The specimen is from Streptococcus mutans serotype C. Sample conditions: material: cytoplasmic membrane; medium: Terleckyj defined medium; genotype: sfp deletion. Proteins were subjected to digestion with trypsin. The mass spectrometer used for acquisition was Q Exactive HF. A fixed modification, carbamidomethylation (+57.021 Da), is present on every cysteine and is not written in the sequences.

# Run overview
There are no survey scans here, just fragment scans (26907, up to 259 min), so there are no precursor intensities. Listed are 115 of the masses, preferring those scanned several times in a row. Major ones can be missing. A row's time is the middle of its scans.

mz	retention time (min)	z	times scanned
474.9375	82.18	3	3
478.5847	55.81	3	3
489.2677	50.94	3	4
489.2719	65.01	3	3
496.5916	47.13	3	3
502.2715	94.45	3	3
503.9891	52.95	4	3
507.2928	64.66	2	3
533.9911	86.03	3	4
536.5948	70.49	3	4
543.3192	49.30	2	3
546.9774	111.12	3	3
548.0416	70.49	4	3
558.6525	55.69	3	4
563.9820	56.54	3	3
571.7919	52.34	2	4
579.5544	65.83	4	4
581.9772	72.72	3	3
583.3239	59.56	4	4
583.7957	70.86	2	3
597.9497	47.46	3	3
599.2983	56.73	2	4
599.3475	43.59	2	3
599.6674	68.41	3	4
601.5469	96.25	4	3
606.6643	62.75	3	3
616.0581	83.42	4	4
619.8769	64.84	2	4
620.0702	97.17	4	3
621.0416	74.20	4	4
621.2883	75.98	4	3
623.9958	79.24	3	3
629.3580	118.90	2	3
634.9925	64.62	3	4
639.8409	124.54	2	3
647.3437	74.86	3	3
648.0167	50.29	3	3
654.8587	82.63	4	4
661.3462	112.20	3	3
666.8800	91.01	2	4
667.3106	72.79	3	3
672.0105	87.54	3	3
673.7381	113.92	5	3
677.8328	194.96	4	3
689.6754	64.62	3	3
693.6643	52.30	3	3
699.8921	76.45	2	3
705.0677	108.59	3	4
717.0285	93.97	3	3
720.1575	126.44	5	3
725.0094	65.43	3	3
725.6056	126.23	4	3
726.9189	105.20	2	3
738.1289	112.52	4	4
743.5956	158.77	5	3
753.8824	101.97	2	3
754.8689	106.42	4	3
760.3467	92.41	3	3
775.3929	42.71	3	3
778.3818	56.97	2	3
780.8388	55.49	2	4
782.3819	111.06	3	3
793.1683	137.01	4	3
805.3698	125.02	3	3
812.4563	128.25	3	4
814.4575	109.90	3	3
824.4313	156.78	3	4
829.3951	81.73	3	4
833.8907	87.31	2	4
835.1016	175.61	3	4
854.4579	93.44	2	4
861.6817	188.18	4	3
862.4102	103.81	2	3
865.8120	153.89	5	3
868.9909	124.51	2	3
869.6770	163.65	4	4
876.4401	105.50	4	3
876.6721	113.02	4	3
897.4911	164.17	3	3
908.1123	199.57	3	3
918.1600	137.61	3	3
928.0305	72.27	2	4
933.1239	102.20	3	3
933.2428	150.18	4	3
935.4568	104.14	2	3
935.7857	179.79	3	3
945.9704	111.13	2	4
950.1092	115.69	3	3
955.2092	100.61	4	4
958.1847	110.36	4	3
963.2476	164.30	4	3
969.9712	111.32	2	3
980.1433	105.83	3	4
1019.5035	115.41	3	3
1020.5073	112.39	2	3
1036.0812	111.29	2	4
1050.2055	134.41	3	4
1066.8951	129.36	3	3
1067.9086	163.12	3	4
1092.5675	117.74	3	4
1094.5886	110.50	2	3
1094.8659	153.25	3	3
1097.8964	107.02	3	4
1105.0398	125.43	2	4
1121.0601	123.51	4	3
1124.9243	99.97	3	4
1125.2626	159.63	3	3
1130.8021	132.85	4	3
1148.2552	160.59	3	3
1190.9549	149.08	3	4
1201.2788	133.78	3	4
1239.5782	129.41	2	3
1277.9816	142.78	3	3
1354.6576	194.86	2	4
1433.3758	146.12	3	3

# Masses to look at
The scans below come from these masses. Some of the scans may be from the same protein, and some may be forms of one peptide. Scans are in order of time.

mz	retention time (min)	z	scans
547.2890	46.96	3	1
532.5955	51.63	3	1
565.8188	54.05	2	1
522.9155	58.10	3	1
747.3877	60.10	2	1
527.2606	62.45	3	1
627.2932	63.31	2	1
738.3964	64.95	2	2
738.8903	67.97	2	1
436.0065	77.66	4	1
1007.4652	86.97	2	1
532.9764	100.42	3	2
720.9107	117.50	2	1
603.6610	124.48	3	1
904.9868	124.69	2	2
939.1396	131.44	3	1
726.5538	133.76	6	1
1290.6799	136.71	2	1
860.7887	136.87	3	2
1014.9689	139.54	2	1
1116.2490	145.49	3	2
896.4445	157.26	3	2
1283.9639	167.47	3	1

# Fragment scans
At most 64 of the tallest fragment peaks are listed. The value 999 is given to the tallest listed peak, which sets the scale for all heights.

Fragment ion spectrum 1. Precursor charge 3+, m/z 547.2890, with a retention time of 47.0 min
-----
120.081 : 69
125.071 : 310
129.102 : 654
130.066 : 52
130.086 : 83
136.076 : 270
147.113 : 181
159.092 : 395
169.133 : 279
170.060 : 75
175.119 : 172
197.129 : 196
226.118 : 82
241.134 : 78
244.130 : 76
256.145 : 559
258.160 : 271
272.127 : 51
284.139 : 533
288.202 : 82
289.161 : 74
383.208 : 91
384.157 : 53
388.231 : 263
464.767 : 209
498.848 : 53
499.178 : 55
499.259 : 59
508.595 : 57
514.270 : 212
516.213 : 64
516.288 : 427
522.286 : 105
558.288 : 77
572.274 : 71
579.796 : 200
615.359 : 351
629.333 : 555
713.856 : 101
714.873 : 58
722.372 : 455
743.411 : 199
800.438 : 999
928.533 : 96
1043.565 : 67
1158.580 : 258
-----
Matched peaks: 175.12 y1 +R; 289.16 y2 +N; 388.23 y3 +V; 516.29 y4 +Q; 615.36 y5 +V; 743.41 y6 +Q; 800.44 y7 +G; 928.53 y8 +K; 464.77 y8 2+; 1043.57 y9 +D; 522.29 y9 2+; 1158.58 y10 +D; 579.80 y10 2+; 629.33 y11 2+ +V; 722.37 y12 2+ +W; 514.27 y13 3+ +P; 197.13 b2 +VP; 383.21 b3 +W; 499.26 y4-NH3; 713.86 y12-NH3 2+; 169.13 a2; 244.13 DK internal; 256.15 PW-CO internal; 284.14 PW internal; 516.21 WVDD internal; 159.09 Imm-W
Putative peptide: VPWVDDKGQVQVNR [99%]

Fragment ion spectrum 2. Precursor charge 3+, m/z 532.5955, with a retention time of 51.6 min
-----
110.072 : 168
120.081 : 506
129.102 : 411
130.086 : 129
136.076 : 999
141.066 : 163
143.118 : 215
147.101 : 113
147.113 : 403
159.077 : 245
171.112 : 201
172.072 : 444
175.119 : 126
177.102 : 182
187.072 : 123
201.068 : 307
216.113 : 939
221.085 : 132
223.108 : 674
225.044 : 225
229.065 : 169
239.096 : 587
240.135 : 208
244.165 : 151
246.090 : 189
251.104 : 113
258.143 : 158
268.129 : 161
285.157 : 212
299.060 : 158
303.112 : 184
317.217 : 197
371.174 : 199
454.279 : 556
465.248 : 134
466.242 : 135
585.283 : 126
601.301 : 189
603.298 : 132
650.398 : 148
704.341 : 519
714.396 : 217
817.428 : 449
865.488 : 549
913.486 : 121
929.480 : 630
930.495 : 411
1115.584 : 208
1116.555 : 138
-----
Matched peaks: 147.11 y1 +K; 317.22 y3 +GL; 454.28 y4 +H; 601.30 y5 +M[Oxidation]; 714.40 y6 +L; 929.48 y8 +SQ; 465.25 y8 2+; 246.09 b2 +MN; 303.11 b3 +G; 129.10 y1-H2O; 130.09 y1-NH3; 650.40 y6-CH4SO; 865.49 y8-CH4SO; 1115.58 y10-CH4SO; 229.07 b2-NH3; 240.14 GLS-H2O internal; 258.14 GLS internal; 285.16 NGL internal; 110.07 Imm-H; 136.08 Imm-Y
Putative peptide: MNGLSYSQLM[Oxidation]HGLK at M+1 [90%]

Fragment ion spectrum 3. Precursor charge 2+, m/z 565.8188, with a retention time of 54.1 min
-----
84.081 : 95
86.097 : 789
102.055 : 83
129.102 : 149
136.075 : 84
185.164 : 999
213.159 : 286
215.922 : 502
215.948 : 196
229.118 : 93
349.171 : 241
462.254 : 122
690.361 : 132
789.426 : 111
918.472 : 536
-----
Matched peaks: 349.17 y3 +SDK; 462.25 y4 +L; 690.36 y6 +VE; 789.43 y7 +V; 918.47 y8 +E; 213.16 b2 +LV; 129.10 y1-H2O; 185.16 a2; 229.12 VE internal; 84.08 Imm-K-NH3; 86.10 Imm-L/I; 102.06 Imm-E
Putative peptide: LVEVVELSDK [99%]

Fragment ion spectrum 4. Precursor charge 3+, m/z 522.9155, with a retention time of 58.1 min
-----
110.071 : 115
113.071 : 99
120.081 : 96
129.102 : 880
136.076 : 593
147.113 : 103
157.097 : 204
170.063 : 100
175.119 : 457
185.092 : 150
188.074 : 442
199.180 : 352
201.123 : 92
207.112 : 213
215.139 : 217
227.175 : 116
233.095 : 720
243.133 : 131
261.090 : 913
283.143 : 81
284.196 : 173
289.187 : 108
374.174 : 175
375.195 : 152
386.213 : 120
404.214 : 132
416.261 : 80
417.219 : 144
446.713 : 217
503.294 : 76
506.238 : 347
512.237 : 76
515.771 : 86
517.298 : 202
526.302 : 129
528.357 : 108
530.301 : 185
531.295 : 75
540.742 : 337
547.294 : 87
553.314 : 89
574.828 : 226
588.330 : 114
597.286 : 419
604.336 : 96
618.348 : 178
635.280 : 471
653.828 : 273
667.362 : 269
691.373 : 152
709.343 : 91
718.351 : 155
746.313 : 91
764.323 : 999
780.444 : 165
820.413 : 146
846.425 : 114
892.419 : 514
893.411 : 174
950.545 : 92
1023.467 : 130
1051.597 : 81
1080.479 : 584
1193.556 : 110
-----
Matched peaks: 175.12 y1 +R; 375.20 y3 +AE; 506.24 y4 +M; 635.28 y5 +E; 764.32 y6 +E; 892.42 y7 +K; 446.71 y7 2+; 1023.47 y8 +M; 512.24 y8 2+; 1080.48 y9 +G; 540.74 y9 2+; 1193.56 y10 +L; 597.29 y10 2+; 653.83 y11 2+ +L; 718.35 y12 2+ +E; 261.09 b2 +ME; 374.17 b3 +L; 746.31 y6-H2O; 709.34 y12-H2O 2+; 233.10 a2; 199.18 LL-CO internal; 215.14 EL-CO internal; 227.18 LL internal; 243.13 EL internal; 284.20 LLG internal
Putative peptide: MELLGMKEEMAER [99%]
Probable second peptide in the scan: YAPSPTGLLHIGNAR (3+, m/z 522.95): 417.22 y4; 530.30 y5; 667.36 y6; 780.44 y7; 1051.60 y10

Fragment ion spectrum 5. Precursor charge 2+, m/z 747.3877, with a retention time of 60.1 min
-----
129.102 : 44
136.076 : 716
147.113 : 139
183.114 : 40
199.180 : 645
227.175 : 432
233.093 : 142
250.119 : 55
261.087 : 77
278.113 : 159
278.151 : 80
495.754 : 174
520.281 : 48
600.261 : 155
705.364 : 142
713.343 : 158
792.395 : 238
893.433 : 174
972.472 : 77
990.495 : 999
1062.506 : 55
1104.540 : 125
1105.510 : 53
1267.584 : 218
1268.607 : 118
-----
Matched peaks: 147.11 y1 +K; 278.15 y2 +M; 520.28 y4 +EI; 705.36 y6 +GQ; 792.40 y7 +S; 893.43 y8 +T; 990.50 y9 +P; 495.75 y9 2+; 1104.54 y10 +N; 1267.58 y11 +Y; 227.18 b2 +LI; 129.10 y1-H2O; 972.47 y9-H2O; 199.18 a2; 250.12 YN-CO internal; 278.11 YN internal; 600.26 PTSGQE internal; 136.08 Imm-Y
Putative peptide: LIYNPTSGQEIMK [99%]

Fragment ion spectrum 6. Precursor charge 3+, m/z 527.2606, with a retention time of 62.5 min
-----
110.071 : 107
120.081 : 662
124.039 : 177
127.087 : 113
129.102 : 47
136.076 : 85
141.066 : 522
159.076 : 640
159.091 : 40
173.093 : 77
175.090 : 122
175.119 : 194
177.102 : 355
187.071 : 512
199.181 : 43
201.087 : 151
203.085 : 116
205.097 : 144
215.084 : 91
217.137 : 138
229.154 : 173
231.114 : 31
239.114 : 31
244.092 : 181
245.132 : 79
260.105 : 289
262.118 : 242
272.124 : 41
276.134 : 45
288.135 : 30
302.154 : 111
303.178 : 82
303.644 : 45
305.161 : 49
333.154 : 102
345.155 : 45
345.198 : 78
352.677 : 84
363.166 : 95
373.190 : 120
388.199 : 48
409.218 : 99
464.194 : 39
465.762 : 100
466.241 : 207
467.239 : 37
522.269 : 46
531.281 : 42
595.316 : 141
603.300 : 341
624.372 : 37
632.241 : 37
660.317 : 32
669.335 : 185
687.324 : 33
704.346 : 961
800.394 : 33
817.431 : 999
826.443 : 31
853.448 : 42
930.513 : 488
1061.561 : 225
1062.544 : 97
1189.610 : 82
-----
Matched peaks: 175.12 y1 +R; 303.18 y2 +Q; 466.24 y3 +Y; 603.30 y4 +H; 302.15 y4 2+; 704.35 y5 +T; 352.68 y5 2+; 817.43 y6 +I; 409.22 y6 2+; 930.51 y7 +I; 465.76 y7 2+; 1061.56 y8 +M; 531.28 y8 2+; 1189.61 y10 +GA; 595.32 y10 2+; 187.07 b2 +GE; 244.09 b3 +G; 687.32 y5-NH3; 159.08 a2; 175.09 AM-CO internal; 177.10 GF-CO internal; 203.09 AM internal; 205.10 GF internal; 217.14 MI-CO internal; 239.11 TH internal; 245.13 MI internal; 260.11 GAM internal; 262.12 GFG internal; 276.13 FGA internal; 333.15 GFGA internal; 373.19 GAMI internal; 110.07 Imm-H; 120.08 Imm-F; 136.08 Imm-Y
Putative peptide: GEGFGAMIITHYQR [99%]

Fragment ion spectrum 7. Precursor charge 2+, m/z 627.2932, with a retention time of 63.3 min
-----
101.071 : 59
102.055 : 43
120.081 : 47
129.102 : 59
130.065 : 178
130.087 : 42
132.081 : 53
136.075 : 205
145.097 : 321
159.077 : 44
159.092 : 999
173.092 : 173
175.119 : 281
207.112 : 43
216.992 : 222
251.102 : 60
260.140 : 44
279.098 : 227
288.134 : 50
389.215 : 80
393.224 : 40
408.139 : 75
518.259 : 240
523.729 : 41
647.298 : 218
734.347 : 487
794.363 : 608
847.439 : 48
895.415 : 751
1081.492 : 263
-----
Matched peaks: 175.12 y1 +R; 389.22 y3 +VD; 518.26 y4 +E; 647.30 y5 +E; 794.36 y6 +F; 895.42 y7 +T; 1081.49 y8 +W; 173.09 b2 +TA; 145.10 a2; 260.14 WT-CO internal; 288.13 WT internal; 102.06 Imm-E; 120.08 Imm-F; 159.09 Imm-W
Putative peptide: TAWTFEEVDR [99%]

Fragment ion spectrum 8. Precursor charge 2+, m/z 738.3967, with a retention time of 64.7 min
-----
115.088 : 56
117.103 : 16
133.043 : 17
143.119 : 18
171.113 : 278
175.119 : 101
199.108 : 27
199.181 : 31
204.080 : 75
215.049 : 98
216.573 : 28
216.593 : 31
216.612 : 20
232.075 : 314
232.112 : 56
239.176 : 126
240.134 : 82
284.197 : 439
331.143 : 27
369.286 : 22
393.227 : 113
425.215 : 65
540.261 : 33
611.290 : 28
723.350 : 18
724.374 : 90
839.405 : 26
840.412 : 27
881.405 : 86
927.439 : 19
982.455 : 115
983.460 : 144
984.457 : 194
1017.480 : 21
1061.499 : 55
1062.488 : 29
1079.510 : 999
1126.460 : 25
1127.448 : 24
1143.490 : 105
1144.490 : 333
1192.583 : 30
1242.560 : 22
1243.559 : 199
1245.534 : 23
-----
Matched peaks: 175.12 y1 +R; 393.23 y3 +FA; 723.35 y6 +TND; 881.41 y8 +GT; 982.46 y9 +T; 1079.51 y10 +P; 540.26 y10 2+; 1192.58 y11 +I; 171.11 b2 +VA; 284.20 b3 +I; 1061.50 y10-H2O; 1062.49 y10-NH3; 143.12 a2; 199.11 PT internal
Putative peptide: VAIIPTGTTNDFAR [99%]
Probable second peptide in the scan: ACVCGSDLWSYR (2+, m/z 737.31): 232.08 b2; 331.14 b3; 425.22 y3; 611.29 y4; 724.37 y5; 839.41 y6; 983.46 y8; 1143.49 y9; 1242.56 y10

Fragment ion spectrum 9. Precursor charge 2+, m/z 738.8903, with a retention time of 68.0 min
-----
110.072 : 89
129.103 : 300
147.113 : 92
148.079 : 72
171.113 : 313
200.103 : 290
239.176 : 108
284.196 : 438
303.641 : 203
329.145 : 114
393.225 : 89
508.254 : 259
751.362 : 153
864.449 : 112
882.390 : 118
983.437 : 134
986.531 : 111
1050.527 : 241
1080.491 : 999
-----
Compared with scan 8, the neutral mass is about 0.99 Da heavier. Shared peaks include scan 8's b2, b3 and y3. Shifted by that mass: that scan's y8 to 882.39, y9 to 983.44, y10 to 1080.49.
Matched peaks: 393.23 y3 +FAR; 508.25 y4 +D; 882.39 y8; 983.44 y9 +T; 1080.49 y10 +P; 171.11 b2 +VA; 284.20 b3 +I
Putative peptide: VAIIPTGTTN[Deamidated]DFAR [95%]

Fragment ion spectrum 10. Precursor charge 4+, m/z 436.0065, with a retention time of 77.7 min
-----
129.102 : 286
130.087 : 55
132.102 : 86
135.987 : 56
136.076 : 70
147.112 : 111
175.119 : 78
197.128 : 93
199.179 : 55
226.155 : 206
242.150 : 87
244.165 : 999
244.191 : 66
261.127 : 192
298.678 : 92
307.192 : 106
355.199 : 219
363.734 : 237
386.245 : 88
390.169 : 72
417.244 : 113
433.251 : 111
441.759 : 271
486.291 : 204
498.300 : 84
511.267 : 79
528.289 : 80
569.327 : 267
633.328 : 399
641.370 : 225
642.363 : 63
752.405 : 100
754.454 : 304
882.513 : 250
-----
Matched peaks: 147.11 y1 +K; 244.17 y2 +P; 486.29 y4 +LE; 633.33 y5 +M[Oxidation]; 528.29 b4; 641.37 b5 +I; 754.45 b6 +L; 882.51 b7 +Q; 441.76 b7 2+; 498.30 b8 2+ +L; 129.10 y1-H2O; 130.09 y1-NH3; 226.16 y2-H2O; 355.20 y3-H2O; 569.33 y5-CH4SO; 511.27 b4-NH3; 433.25 b7-NH3 2+; 242.15 LQ internal; 261.13 LM[Oxidation] internal; 390.17 M[Oxidation]LE internal
Putative peptide: KRNEILQLLM[Oxidation]LEPK [99%]

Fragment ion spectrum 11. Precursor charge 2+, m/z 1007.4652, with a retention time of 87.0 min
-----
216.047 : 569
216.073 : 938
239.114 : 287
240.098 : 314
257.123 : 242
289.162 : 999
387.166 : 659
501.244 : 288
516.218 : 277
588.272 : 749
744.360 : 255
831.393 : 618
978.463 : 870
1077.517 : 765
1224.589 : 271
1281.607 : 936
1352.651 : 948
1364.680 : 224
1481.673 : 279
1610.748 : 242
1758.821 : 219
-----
Matched peaks: 289.16 y2 +NR; 501.24 y4 +PD; 588.27 y5 +S; 744.36 y7 +GV; 831.39 y8 +S; 978.46 y9 +F; 1077.52 y10 +V; 1224.59 y11 +F; 1281.61 y12 +G; 1352.65 y13 +A; 1481.67 y14 +E; 257.12 b2 +QQ; 1610.75 b15; 239.11 b2-H2O; 240.10 b2-NH3; 387.17 b3-NH3; 516.22 b4-NH3
Putative peptide: QQFEEAGFVFSGVSPDNR [99%]

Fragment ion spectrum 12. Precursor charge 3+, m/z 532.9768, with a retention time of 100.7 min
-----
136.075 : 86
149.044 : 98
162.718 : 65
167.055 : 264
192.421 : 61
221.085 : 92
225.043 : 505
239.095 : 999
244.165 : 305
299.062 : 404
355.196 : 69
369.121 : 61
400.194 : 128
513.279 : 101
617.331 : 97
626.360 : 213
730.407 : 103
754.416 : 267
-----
Matched peaks: 244.17 y2 +PK; 617.33 y5 +MLE; 730.41 y6 +L; 400.19 b3 +RNE; 513.28 b4 +I; 626.36 b5 +L; 754.42 b6 +Q; 355.20 y3-H2O
Putative peptide: RNEILQLLMLEPK [99%]

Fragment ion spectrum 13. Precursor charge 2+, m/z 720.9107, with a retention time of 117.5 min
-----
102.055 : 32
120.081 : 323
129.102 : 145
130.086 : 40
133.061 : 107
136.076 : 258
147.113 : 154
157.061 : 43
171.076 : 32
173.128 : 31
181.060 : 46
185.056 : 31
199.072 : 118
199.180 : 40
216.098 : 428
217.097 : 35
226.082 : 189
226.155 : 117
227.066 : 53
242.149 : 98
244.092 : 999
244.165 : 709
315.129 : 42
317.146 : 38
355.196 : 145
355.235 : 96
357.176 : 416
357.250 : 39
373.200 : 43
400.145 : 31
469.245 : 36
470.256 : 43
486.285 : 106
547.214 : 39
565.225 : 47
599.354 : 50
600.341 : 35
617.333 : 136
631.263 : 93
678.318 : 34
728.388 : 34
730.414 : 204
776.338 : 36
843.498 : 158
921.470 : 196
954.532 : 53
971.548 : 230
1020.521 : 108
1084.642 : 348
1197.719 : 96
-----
Against scan 12, the neutral mass is about 156.10 Da lighter. The peaks in common include scan 12's y2, y5 and y6. Moved by the same mass: scan 12's b3 to 244.09 (b2 here), b4 to 357.18 (b3 here), b5 to 470.26 (b4 here).
Matched peaks: 147.11 y1 +K; 244.17 y2 +P; 486.29 y4 +LE; 617.33 y5 +M; 730.41 y6 +L; 843.50 y7 +L; 971.55 y8 +Q; 1084.64 y9 +L; 1197.72 y10 +I; 244.09 b2 +NE; 357.18 b3 +I; 470.26 b4 +L; 129.10 y1-H2O; 130.09 y1-NH3; 226.16 y2-H2O; 355.20 y3-H2O; 954.53 y8-NH3; 226.08 b2-H2O; 227.07 b2-NH3; 216.10 a2; 242.15 LQ internal; 355.24 ILQ internal; 102.06 Imm-E
Putative peptide: NEILQLLMLEPK [99%]
Probable second peptide in the scan: DQATNTYFSLVSDNTFLPK (3+, m/z 721.02): 315.13 b3; 357.25 y3; 631.26 b6; 921.47 y8

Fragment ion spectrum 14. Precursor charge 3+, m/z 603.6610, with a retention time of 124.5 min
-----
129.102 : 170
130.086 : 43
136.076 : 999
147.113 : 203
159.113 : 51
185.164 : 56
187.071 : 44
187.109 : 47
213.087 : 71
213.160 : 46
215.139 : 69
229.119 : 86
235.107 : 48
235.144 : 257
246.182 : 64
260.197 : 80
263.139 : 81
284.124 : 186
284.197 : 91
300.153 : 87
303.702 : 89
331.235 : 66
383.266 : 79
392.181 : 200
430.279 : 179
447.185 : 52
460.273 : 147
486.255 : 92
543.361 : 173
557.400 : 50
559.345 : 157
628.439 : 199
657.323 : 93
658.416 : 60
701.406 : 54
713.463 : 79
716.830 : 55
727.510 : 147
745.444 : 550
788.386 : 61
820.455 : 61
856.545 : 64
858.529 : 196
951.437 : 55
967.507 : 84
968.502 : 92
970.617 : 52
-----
Matched peaks: 147.11 y1 +K; 260.20 y2 +L; 331.24 y3 +A; 460.27 y4 +E; 559.35 y5 +V; 658.42 y6 +V; 745.44 y7 +S; 858.53 y8 +L; 263.14 b2 +YV; 392.18 b3 +E; 788.39 b7; 951.44 b8 +Y; 129.10 y1-H2O; 130.09 y1-NH3; 235.14 a2; 159.11 SV-CO internal; 187.07 DA internal; 187.11 SV internal; 213.09 PD internal; 229.12 VE internal; 235.11 AY internal; 284.12 PDA internal; 300.15 VEA internal; 447.19 PDAY internal; 136.08 Imm-Y
Putative peptide: YVELPDAYLSVVEALK [99%]

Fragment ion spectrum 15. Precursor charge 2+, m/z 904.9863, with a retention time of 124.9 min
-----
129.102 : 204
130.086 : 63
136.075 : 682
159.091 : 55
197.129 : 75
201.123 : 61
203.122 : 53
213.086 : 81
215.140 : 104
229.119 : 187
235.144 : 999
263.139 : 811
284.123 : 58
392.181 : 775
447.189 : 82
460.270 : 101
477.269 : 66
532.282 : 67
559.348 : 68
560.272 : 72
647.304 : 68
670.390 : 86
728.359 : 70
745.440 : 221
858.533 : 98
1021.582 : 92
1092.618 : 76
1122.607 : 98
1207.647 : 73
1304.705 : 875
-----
Same neutral mass as scan 14, at another charge and at about the same time. Recurring here: that scan's b2, b3, y4, y5, y7 and y8.
Matched peaks: 460.27 y4; 559.35 y5 +V; 745.44 y7 +SV; 858.53 y8 +L; 1021.58 y9 +Y; 1092.62 y10 +A; 1207.65 y11 +D; 1304.71 y12 +P; 263.14 b2 +YV; 392.18 b3 +E; 129.10 y1-H2O; 130.09 y1-NH3; 235.14 a2; 201.12 LS internal; 213.09 PD internal; 229.12 VE internal; 284.12 PDA internal; 560.27 PDAYL internal; 647.30 PDAYLS internal; 136.08 Imm-Y
Putative peptide: YVELPDAYLSVVEALK [99%]

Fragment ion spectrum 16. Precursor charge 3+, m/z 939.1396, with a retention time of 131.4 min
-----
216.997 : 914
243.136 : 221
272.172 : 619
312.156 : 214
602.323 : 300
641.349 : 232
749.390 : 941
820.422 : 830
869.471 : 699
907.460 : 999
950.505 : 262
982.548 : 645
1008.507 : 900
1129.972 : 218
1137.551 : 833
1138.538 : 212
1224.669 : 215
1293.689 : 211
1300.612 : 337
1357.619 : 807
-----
Matched peaks: 272.17 y2 +PR; 602.32 y5 +QTT; 749.39 y6 +F; 820.42 y7 +A; 907.46 y8 +S; 1008.51 y9 +T; 1137.55 y10 +E; 1300.61 y11 +Y; 1357.62 y12 +G; 869.47 b8; 982.55 b9 +I; 1224.67 b11 +LE; 1293.69 b12-H2O
Putative peptide: KNVAEVLDILESFGYETSAFQTTPR [99%]

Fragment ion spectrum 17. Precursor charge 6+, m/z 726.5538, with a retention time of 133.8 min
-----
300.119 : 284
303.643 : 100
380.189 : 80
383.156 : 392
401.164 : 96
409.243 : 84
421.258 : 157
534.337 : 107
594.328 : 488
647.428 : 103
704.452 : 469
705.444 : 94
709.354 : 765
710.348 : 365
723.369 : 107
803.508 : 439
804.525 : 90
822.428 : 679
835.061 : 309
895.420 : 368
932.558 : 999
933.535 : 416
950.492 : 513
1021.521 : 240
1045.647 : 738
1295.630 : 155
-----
Matched peaks: none made
Putative peptide: unassigned

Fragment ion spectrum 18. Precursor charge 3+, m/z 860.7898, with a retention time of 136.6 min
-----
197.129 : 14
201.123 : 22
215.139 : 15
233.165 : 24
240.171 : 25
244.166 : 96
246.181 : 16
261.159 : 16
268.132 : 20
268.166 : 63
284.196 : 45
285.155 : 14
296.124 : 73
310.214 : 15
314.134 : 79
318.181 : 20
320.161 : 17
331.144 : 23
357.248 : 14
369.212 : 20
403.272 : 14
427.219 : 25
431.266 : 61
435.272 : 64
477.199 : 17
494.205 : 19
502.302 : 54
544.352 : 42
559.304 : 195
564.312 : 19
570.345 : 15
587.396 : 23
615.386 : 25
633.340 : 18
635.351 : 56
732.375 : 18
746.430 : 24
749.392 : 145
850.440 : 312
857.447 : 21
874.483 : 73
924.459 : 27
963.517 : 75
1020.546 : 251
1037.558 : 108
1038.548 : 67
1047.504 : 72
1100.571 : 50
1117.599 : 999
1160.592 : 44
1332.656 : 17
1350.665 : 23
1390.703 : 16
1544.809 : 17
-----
Matched peaks: 435.27 y3 +FIR; 564.31 y4 +E; 635.35 y5 +A; 318.18 y5 2+; 749.39 y6 +N; 850.44 y7 +T; 963.52 y8 +I; 1020.55 y9 +G; 1117.60 y10 +P; 559.30 y10 2+; 284.20 b3 +LGL; 431.27 b4 +F; 544.35 b5 +L; 615.39 b6 +A; 746.43 b7 +M; 874.48 b8 +Q; 1037.56 b9 +Y; 1350.67 b12 +PSE; 732.38 y6-NH3; 1100.57 y10-NH3; 857.45 b8-NH3; 1332.66 b12-H2O; 403.27 a4; 197.13 IT-H2O internal; 215.14 IT internal; 233.17 LF-CO internal; 261.16 LF internal; 268.17 IPG internal; 296.12 PSE-H2O internal; 314.13 PSE internal; 331.14 AMQ internal; 369.21 PGIT internal; 427.22 PSEI internal; 477.20 YPSE internal; 494.21 AMQY internal
Putative peptide: LGLFLAMQYPSEIPGITNAEFIR [99%]

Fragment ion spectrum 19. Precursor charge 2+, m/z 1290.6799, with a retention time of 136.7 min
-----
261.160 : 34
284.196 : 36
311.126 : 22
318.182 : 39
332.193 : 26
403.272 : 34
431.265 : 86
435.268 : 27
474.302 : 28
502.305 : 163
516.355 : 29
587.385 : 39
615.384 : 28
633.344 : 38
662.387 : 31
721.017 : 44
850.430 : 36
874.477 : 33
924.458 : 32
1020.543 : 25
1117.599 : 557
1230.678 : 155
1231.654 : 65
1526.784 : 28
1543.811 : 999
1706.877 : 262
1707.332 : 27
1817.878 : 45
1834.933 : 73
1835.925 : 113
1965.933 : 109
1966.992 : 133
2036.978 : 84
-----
Same neutral mass as scan 18, in a different charge state and at about the same time. Shared peaks include scan 18's b3, b4, b6, b8, y3, y7, y9 and y10.
Matched peaks: 435.27 y3 +FIR; 850.43 y7; 1020.54 y9 +GI; 1117.60 y10 +P; 1230.68 y11 +I; 1543.81 y14 +PSE; 1706.88 y15 +Y; 1834.93 y16 +Q; 2036.98 y18 +AM; 284.20 b3 +LGL; 431.27 b4 +F; 615.38 b6 +LA; 874.48 b8 +MQ; 1526.78 y14-NH3; 1817.88 y16-NH3; 403.27 a4; 587.39 a6; 261.16 LF internal; 318.18 GLF internal; 332.19 FLA internal; 1835.93 y16 isotope
Putative peptide: LGLFLAMQYPSEIPGITNAEFIR [99%]

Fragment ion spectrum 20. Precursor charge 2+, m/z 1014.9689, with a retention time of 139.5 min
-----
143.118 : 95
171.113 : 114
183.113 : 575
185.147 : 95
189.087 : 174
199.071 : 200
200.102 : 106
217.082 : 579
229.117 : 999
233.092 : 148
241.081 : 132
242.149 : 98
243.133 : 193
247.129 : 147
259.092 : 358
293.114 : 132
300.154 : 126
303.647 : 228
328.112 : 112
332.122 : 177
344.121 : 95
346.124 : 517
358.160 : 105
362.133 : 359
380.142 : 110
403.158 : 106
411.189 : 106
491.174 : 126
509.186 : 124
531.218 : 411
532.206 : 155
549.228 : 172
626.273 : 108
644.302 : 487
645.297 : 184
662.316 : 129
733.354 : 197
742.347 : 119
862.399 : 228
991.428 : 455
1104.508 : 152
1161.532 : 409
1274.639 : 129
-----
Matched peaks: 247.13 y2 +EV; 626.27 y5 +YSE; 549.23 b5; 662.32 b6 +I; 733.35 b7 +A; 862.40 b8 +E; 991.43 b9 +E; 1104.51 b10 +L; 1161.53 b11 +G; 1274.64 b12 +L; 229.12 y2-H2O; 358.16 y3-H2O; 332.12 b3-H2O; 403.16 b4-H2O; 531.22 b5-H2O; 532.21 b5-NH3; 644.30 b6-H2O; 645.30 b6-NH3; 143.12 LG-CO internal; 171.11 LG internal; 189.09 SE-CO internal; 199.07 SE-H2O internal; 200.10 AQ internal; 217.08 SE internal; 241.08 EE-H2O internal; 242.15 QI internal; 243.13 EL internal; 259.09 EE internal; 293.11 EY internal; 300.15 ELG internal; 328.11 SEE-H2O internal; 346.12 SEE internal; 509.19 EYSE internal
Putative peptide: EGYAQIAEELGLEYSEEV [99%]

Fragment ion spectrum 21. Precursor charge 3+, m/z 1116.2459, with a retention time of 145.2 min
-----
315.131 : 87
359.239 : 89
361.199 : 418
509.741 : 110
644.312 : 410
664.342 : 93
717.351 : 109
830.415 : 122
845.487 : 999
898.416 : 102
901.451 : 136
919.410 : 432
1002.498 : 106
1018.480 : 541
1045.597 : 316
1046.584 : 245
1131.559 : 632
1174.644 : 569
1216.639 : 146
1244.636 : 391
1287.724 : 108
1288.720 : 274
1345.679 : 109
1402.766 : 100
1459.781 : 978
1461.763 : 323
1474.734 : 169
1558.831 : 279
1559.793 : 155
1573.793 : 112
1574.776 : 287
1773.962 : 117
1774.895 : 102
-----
Matched peaks: 359.24 y3 +ALR; 845.49 y7; 1045.60 y9 +SL; 1174.64 y10 +E; 1287.72 y11 +I; 1402.77 y12 +D; 1459.78 y13 +G; 1558.83 y14 +V; 1773.96 y17 +GGT; 717.35 b7; 919.41 b9 +SD; 1018.48 b10 +V; 509.74 b10 2+; 1131.56 b11 +I; 1244.64 b12 +I; 1345.68 b13 +T; 1474.73 b14 +E; 1573.79 b15 +V; 664.34 b13-H2O 2+
Putative peptide: RAATTTDSDVIITEVGGTVGDIESLPFLEALR [99%]

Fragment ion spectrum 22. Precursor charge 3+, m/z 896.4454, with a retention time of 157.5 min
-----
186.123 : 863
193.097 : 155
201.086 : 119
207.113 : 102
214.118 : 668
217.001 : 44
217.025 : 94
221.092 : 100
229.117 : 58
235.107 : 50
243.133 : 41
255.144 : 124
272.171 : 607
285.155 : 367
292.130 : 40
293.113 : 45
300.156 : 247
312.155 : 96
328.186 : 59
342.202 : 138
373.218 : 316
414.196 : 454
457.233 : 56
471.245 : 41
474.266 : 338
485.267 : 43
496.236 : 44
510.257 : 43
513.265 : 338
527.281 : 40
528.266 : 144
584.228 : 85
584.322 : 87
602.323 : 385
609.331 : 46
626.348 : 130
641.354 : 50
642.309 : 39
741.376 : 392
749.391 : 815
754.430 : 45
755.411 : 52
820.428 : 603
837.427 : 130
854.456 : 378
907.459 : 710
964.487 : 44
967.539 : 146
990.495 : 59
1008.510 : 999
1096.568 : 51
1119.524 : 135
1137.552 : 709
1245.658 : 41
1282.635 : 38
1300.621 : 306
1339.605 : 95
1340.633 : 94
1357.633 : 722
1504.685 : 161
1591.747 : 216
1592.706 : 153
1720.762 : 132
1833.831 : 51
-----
Against scan 16, this peptide measures about 128.08 Da lighter. Recurring here: scan 16's y5, y6, y7, y8, y9, y10, y11 and y12. Moved by the same mass: that scan's b8 to 741.38 (b7 here), b9 to 854.46 (b8 here).
Matched peaks: 272.17 y2 +PR; 373.22 y3 +T; 474.27 y4 +T; 602.32 y5 +Q; 749.39 y6 +F; 820.43 y7 +A; 907.46 y8 +S; 1008.51 y9 +T; 1137.55 y10 +E; 1300.62 y11 +Y; 1357.63 y12 +G; 1591.75 y14 +SF; 1720.76 y15 +E; 214.12 b2 +NV; 285.16 b3 +A; 414.20 b4 +E; 513.27 b5 +V; 626.35 b6 +L; 741.38 b7 +D; 854.46 b8 +I; 967.54 b9 +L; 255.14 y2-NH3; 990.50 y9-H2O; 496.24 b5-NH3; 837.43 b8-NH3; 186.12 a2; 485.27 a5; 193.10 GY-CO internal; 201.09 AE internal; 207.11 SF-CO internal; 221.09 GY internal; 229.12 EV internal; 235.11 SF internal; 243.13 LE internal; 292.13 SFG internal; 293.11 YE internal; 300.16 VAE internal; 328.19 VLD internal; 342.20 EVL internal; 471.25 DILE internal
Putative peptide: NVAEVLDILESFGYETSAFQTTPR [99%]

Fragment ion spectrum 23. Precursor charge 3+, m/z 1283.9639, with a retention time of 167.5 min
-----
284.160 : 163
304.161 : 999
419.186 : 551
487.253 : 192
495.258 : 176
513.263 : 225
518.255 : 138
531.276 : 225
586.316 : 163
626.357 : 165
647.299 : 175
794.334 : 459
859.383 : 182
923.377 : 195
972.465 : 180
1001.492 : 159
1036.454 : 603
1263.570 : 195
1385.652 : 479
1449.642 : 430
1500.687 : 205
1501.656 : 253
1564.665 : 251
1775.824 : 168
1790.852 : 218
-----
Matched peaks: 304.16 y2 +ER; 419.19 y3 +D; 518.26 y4 +V; 647.30 y5 +E; 794.33 y6 +M[Oxidation]; 923.38 y7 +E; 1036.45 y8 +L; 1263.57 y10 +NI; 1449.64 y12 +GE; 1564.67 y13 +D; 1790.85 y15 +LL; 531.28 b6; 859.38 y7-CH4SO; 972.47 y8-CH4SO; 1385.65 y12-CH4SO; 1500.69 y13-CH4SO; 284.16 b3-H2O; 513.26 b6-H2O; 626.36 b7-H2O; 487.25 PIFE internal
Putative peptide: STLSAAIMGNPIFEVTQGEILLDGENILEM[Oxidation]EVDER [90%]

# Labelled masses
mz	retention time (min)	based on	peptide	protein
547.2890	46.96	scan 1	VPWVDDKGQVQVNR	gdhA
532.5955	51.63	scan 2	MNGLSYSQLM[Oxidation]HGLK at M+1	rplT
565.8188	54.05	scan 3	LVEVVELSDK	pyrG
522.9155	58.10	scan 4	MELLGMKEEMAER	sufC
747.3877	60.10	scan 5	LIYNPTSGQEIMK	Diacylglycerol kinase (A0AAX1K3L6)
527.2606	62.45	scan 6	GEGFGAMIITHYQR	sufC
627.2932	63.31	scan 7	TAWTFEEVDR	gdhA
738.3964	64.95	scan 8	VAIIPTGTTNDFAR	Diacylglycerol kinase (A0AAX1K3L6)
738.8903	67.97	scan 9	VAIIPTGTTN[Deamidated]DFAR	Diacylglycerol kinase (A0AAX1K3L6)
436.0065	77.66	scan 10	KRNEILQLLM[Oxidation]LEPK	sufC
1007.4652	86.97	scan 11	QQFEEAGFVFSGVSPDNR	pyrG
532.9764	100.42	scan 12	RNEILQLLMLEPK	sufC
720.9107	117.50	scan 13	NEILQLLMLEPK	sufC
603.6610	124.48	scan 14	YVELPDAYLSVVEALK	pyrG
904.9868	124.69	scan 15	YVELPDAYLSVVEALK	pyrG
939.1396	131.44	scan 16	KNVAEVLDILESFGYETSAFQTTPR	Diacylglycerol kinase (A0AAX1K3L6)
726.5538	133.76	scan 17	no label	-
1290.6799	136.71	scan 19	LGLFLAMQYPSEIPGITNAEFIR	sufC
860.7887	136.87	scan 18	LGLFLAMQYPSEIPGITNAEFIR	sufC
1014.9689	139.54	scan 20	EGYAQIAEELGLEYSEEV	sufC
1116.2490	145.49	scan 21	RAATTTDSDVIITEVGGTVGDIESLPFLEALR	pyrG
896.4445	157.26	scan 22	NVAEVLDILESFGYETSAFQTTPR	Diacylglycerol kinase (A0AAX1K3L6)
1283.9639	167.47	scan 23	STLSAAIMGNPIFEVTQGEILLDGENILEM[Oxidation]EVDER	sufC

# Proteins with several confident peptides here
- Scans 1 and 7: 2 peptides of Glutamate dehydrogenase (gdhA, A0AAX1K488). These scans cover residues 66-79 and 392-401 of its 449 residues.
- Scans 3, 11, 14, 15 and 21: 4 peptides of CTP synthase (pyrG, Q8DWG1). These scans cover residues 128-159, 299-314 and 472-499 of its 536 residues.
- Scans 4, 6, 10, 12, 13, 18, 19, 20 and 23: 8 peptides of Fe-S cluster assembly ATPase SufC (sufC, A0AAX1K0V3). These scans cover residues 43-77, 80-102, 128-140, 152-165, 193-206 and 239-256 of its 256 residues.
- Scans 5, 8, 9, 16 and 22: 4 peptides of Diacylglycerol kinase (IGS65_001005, A0AAX1K3L6). These scans cover residues 10-47 and 91-104 of its 347 residues.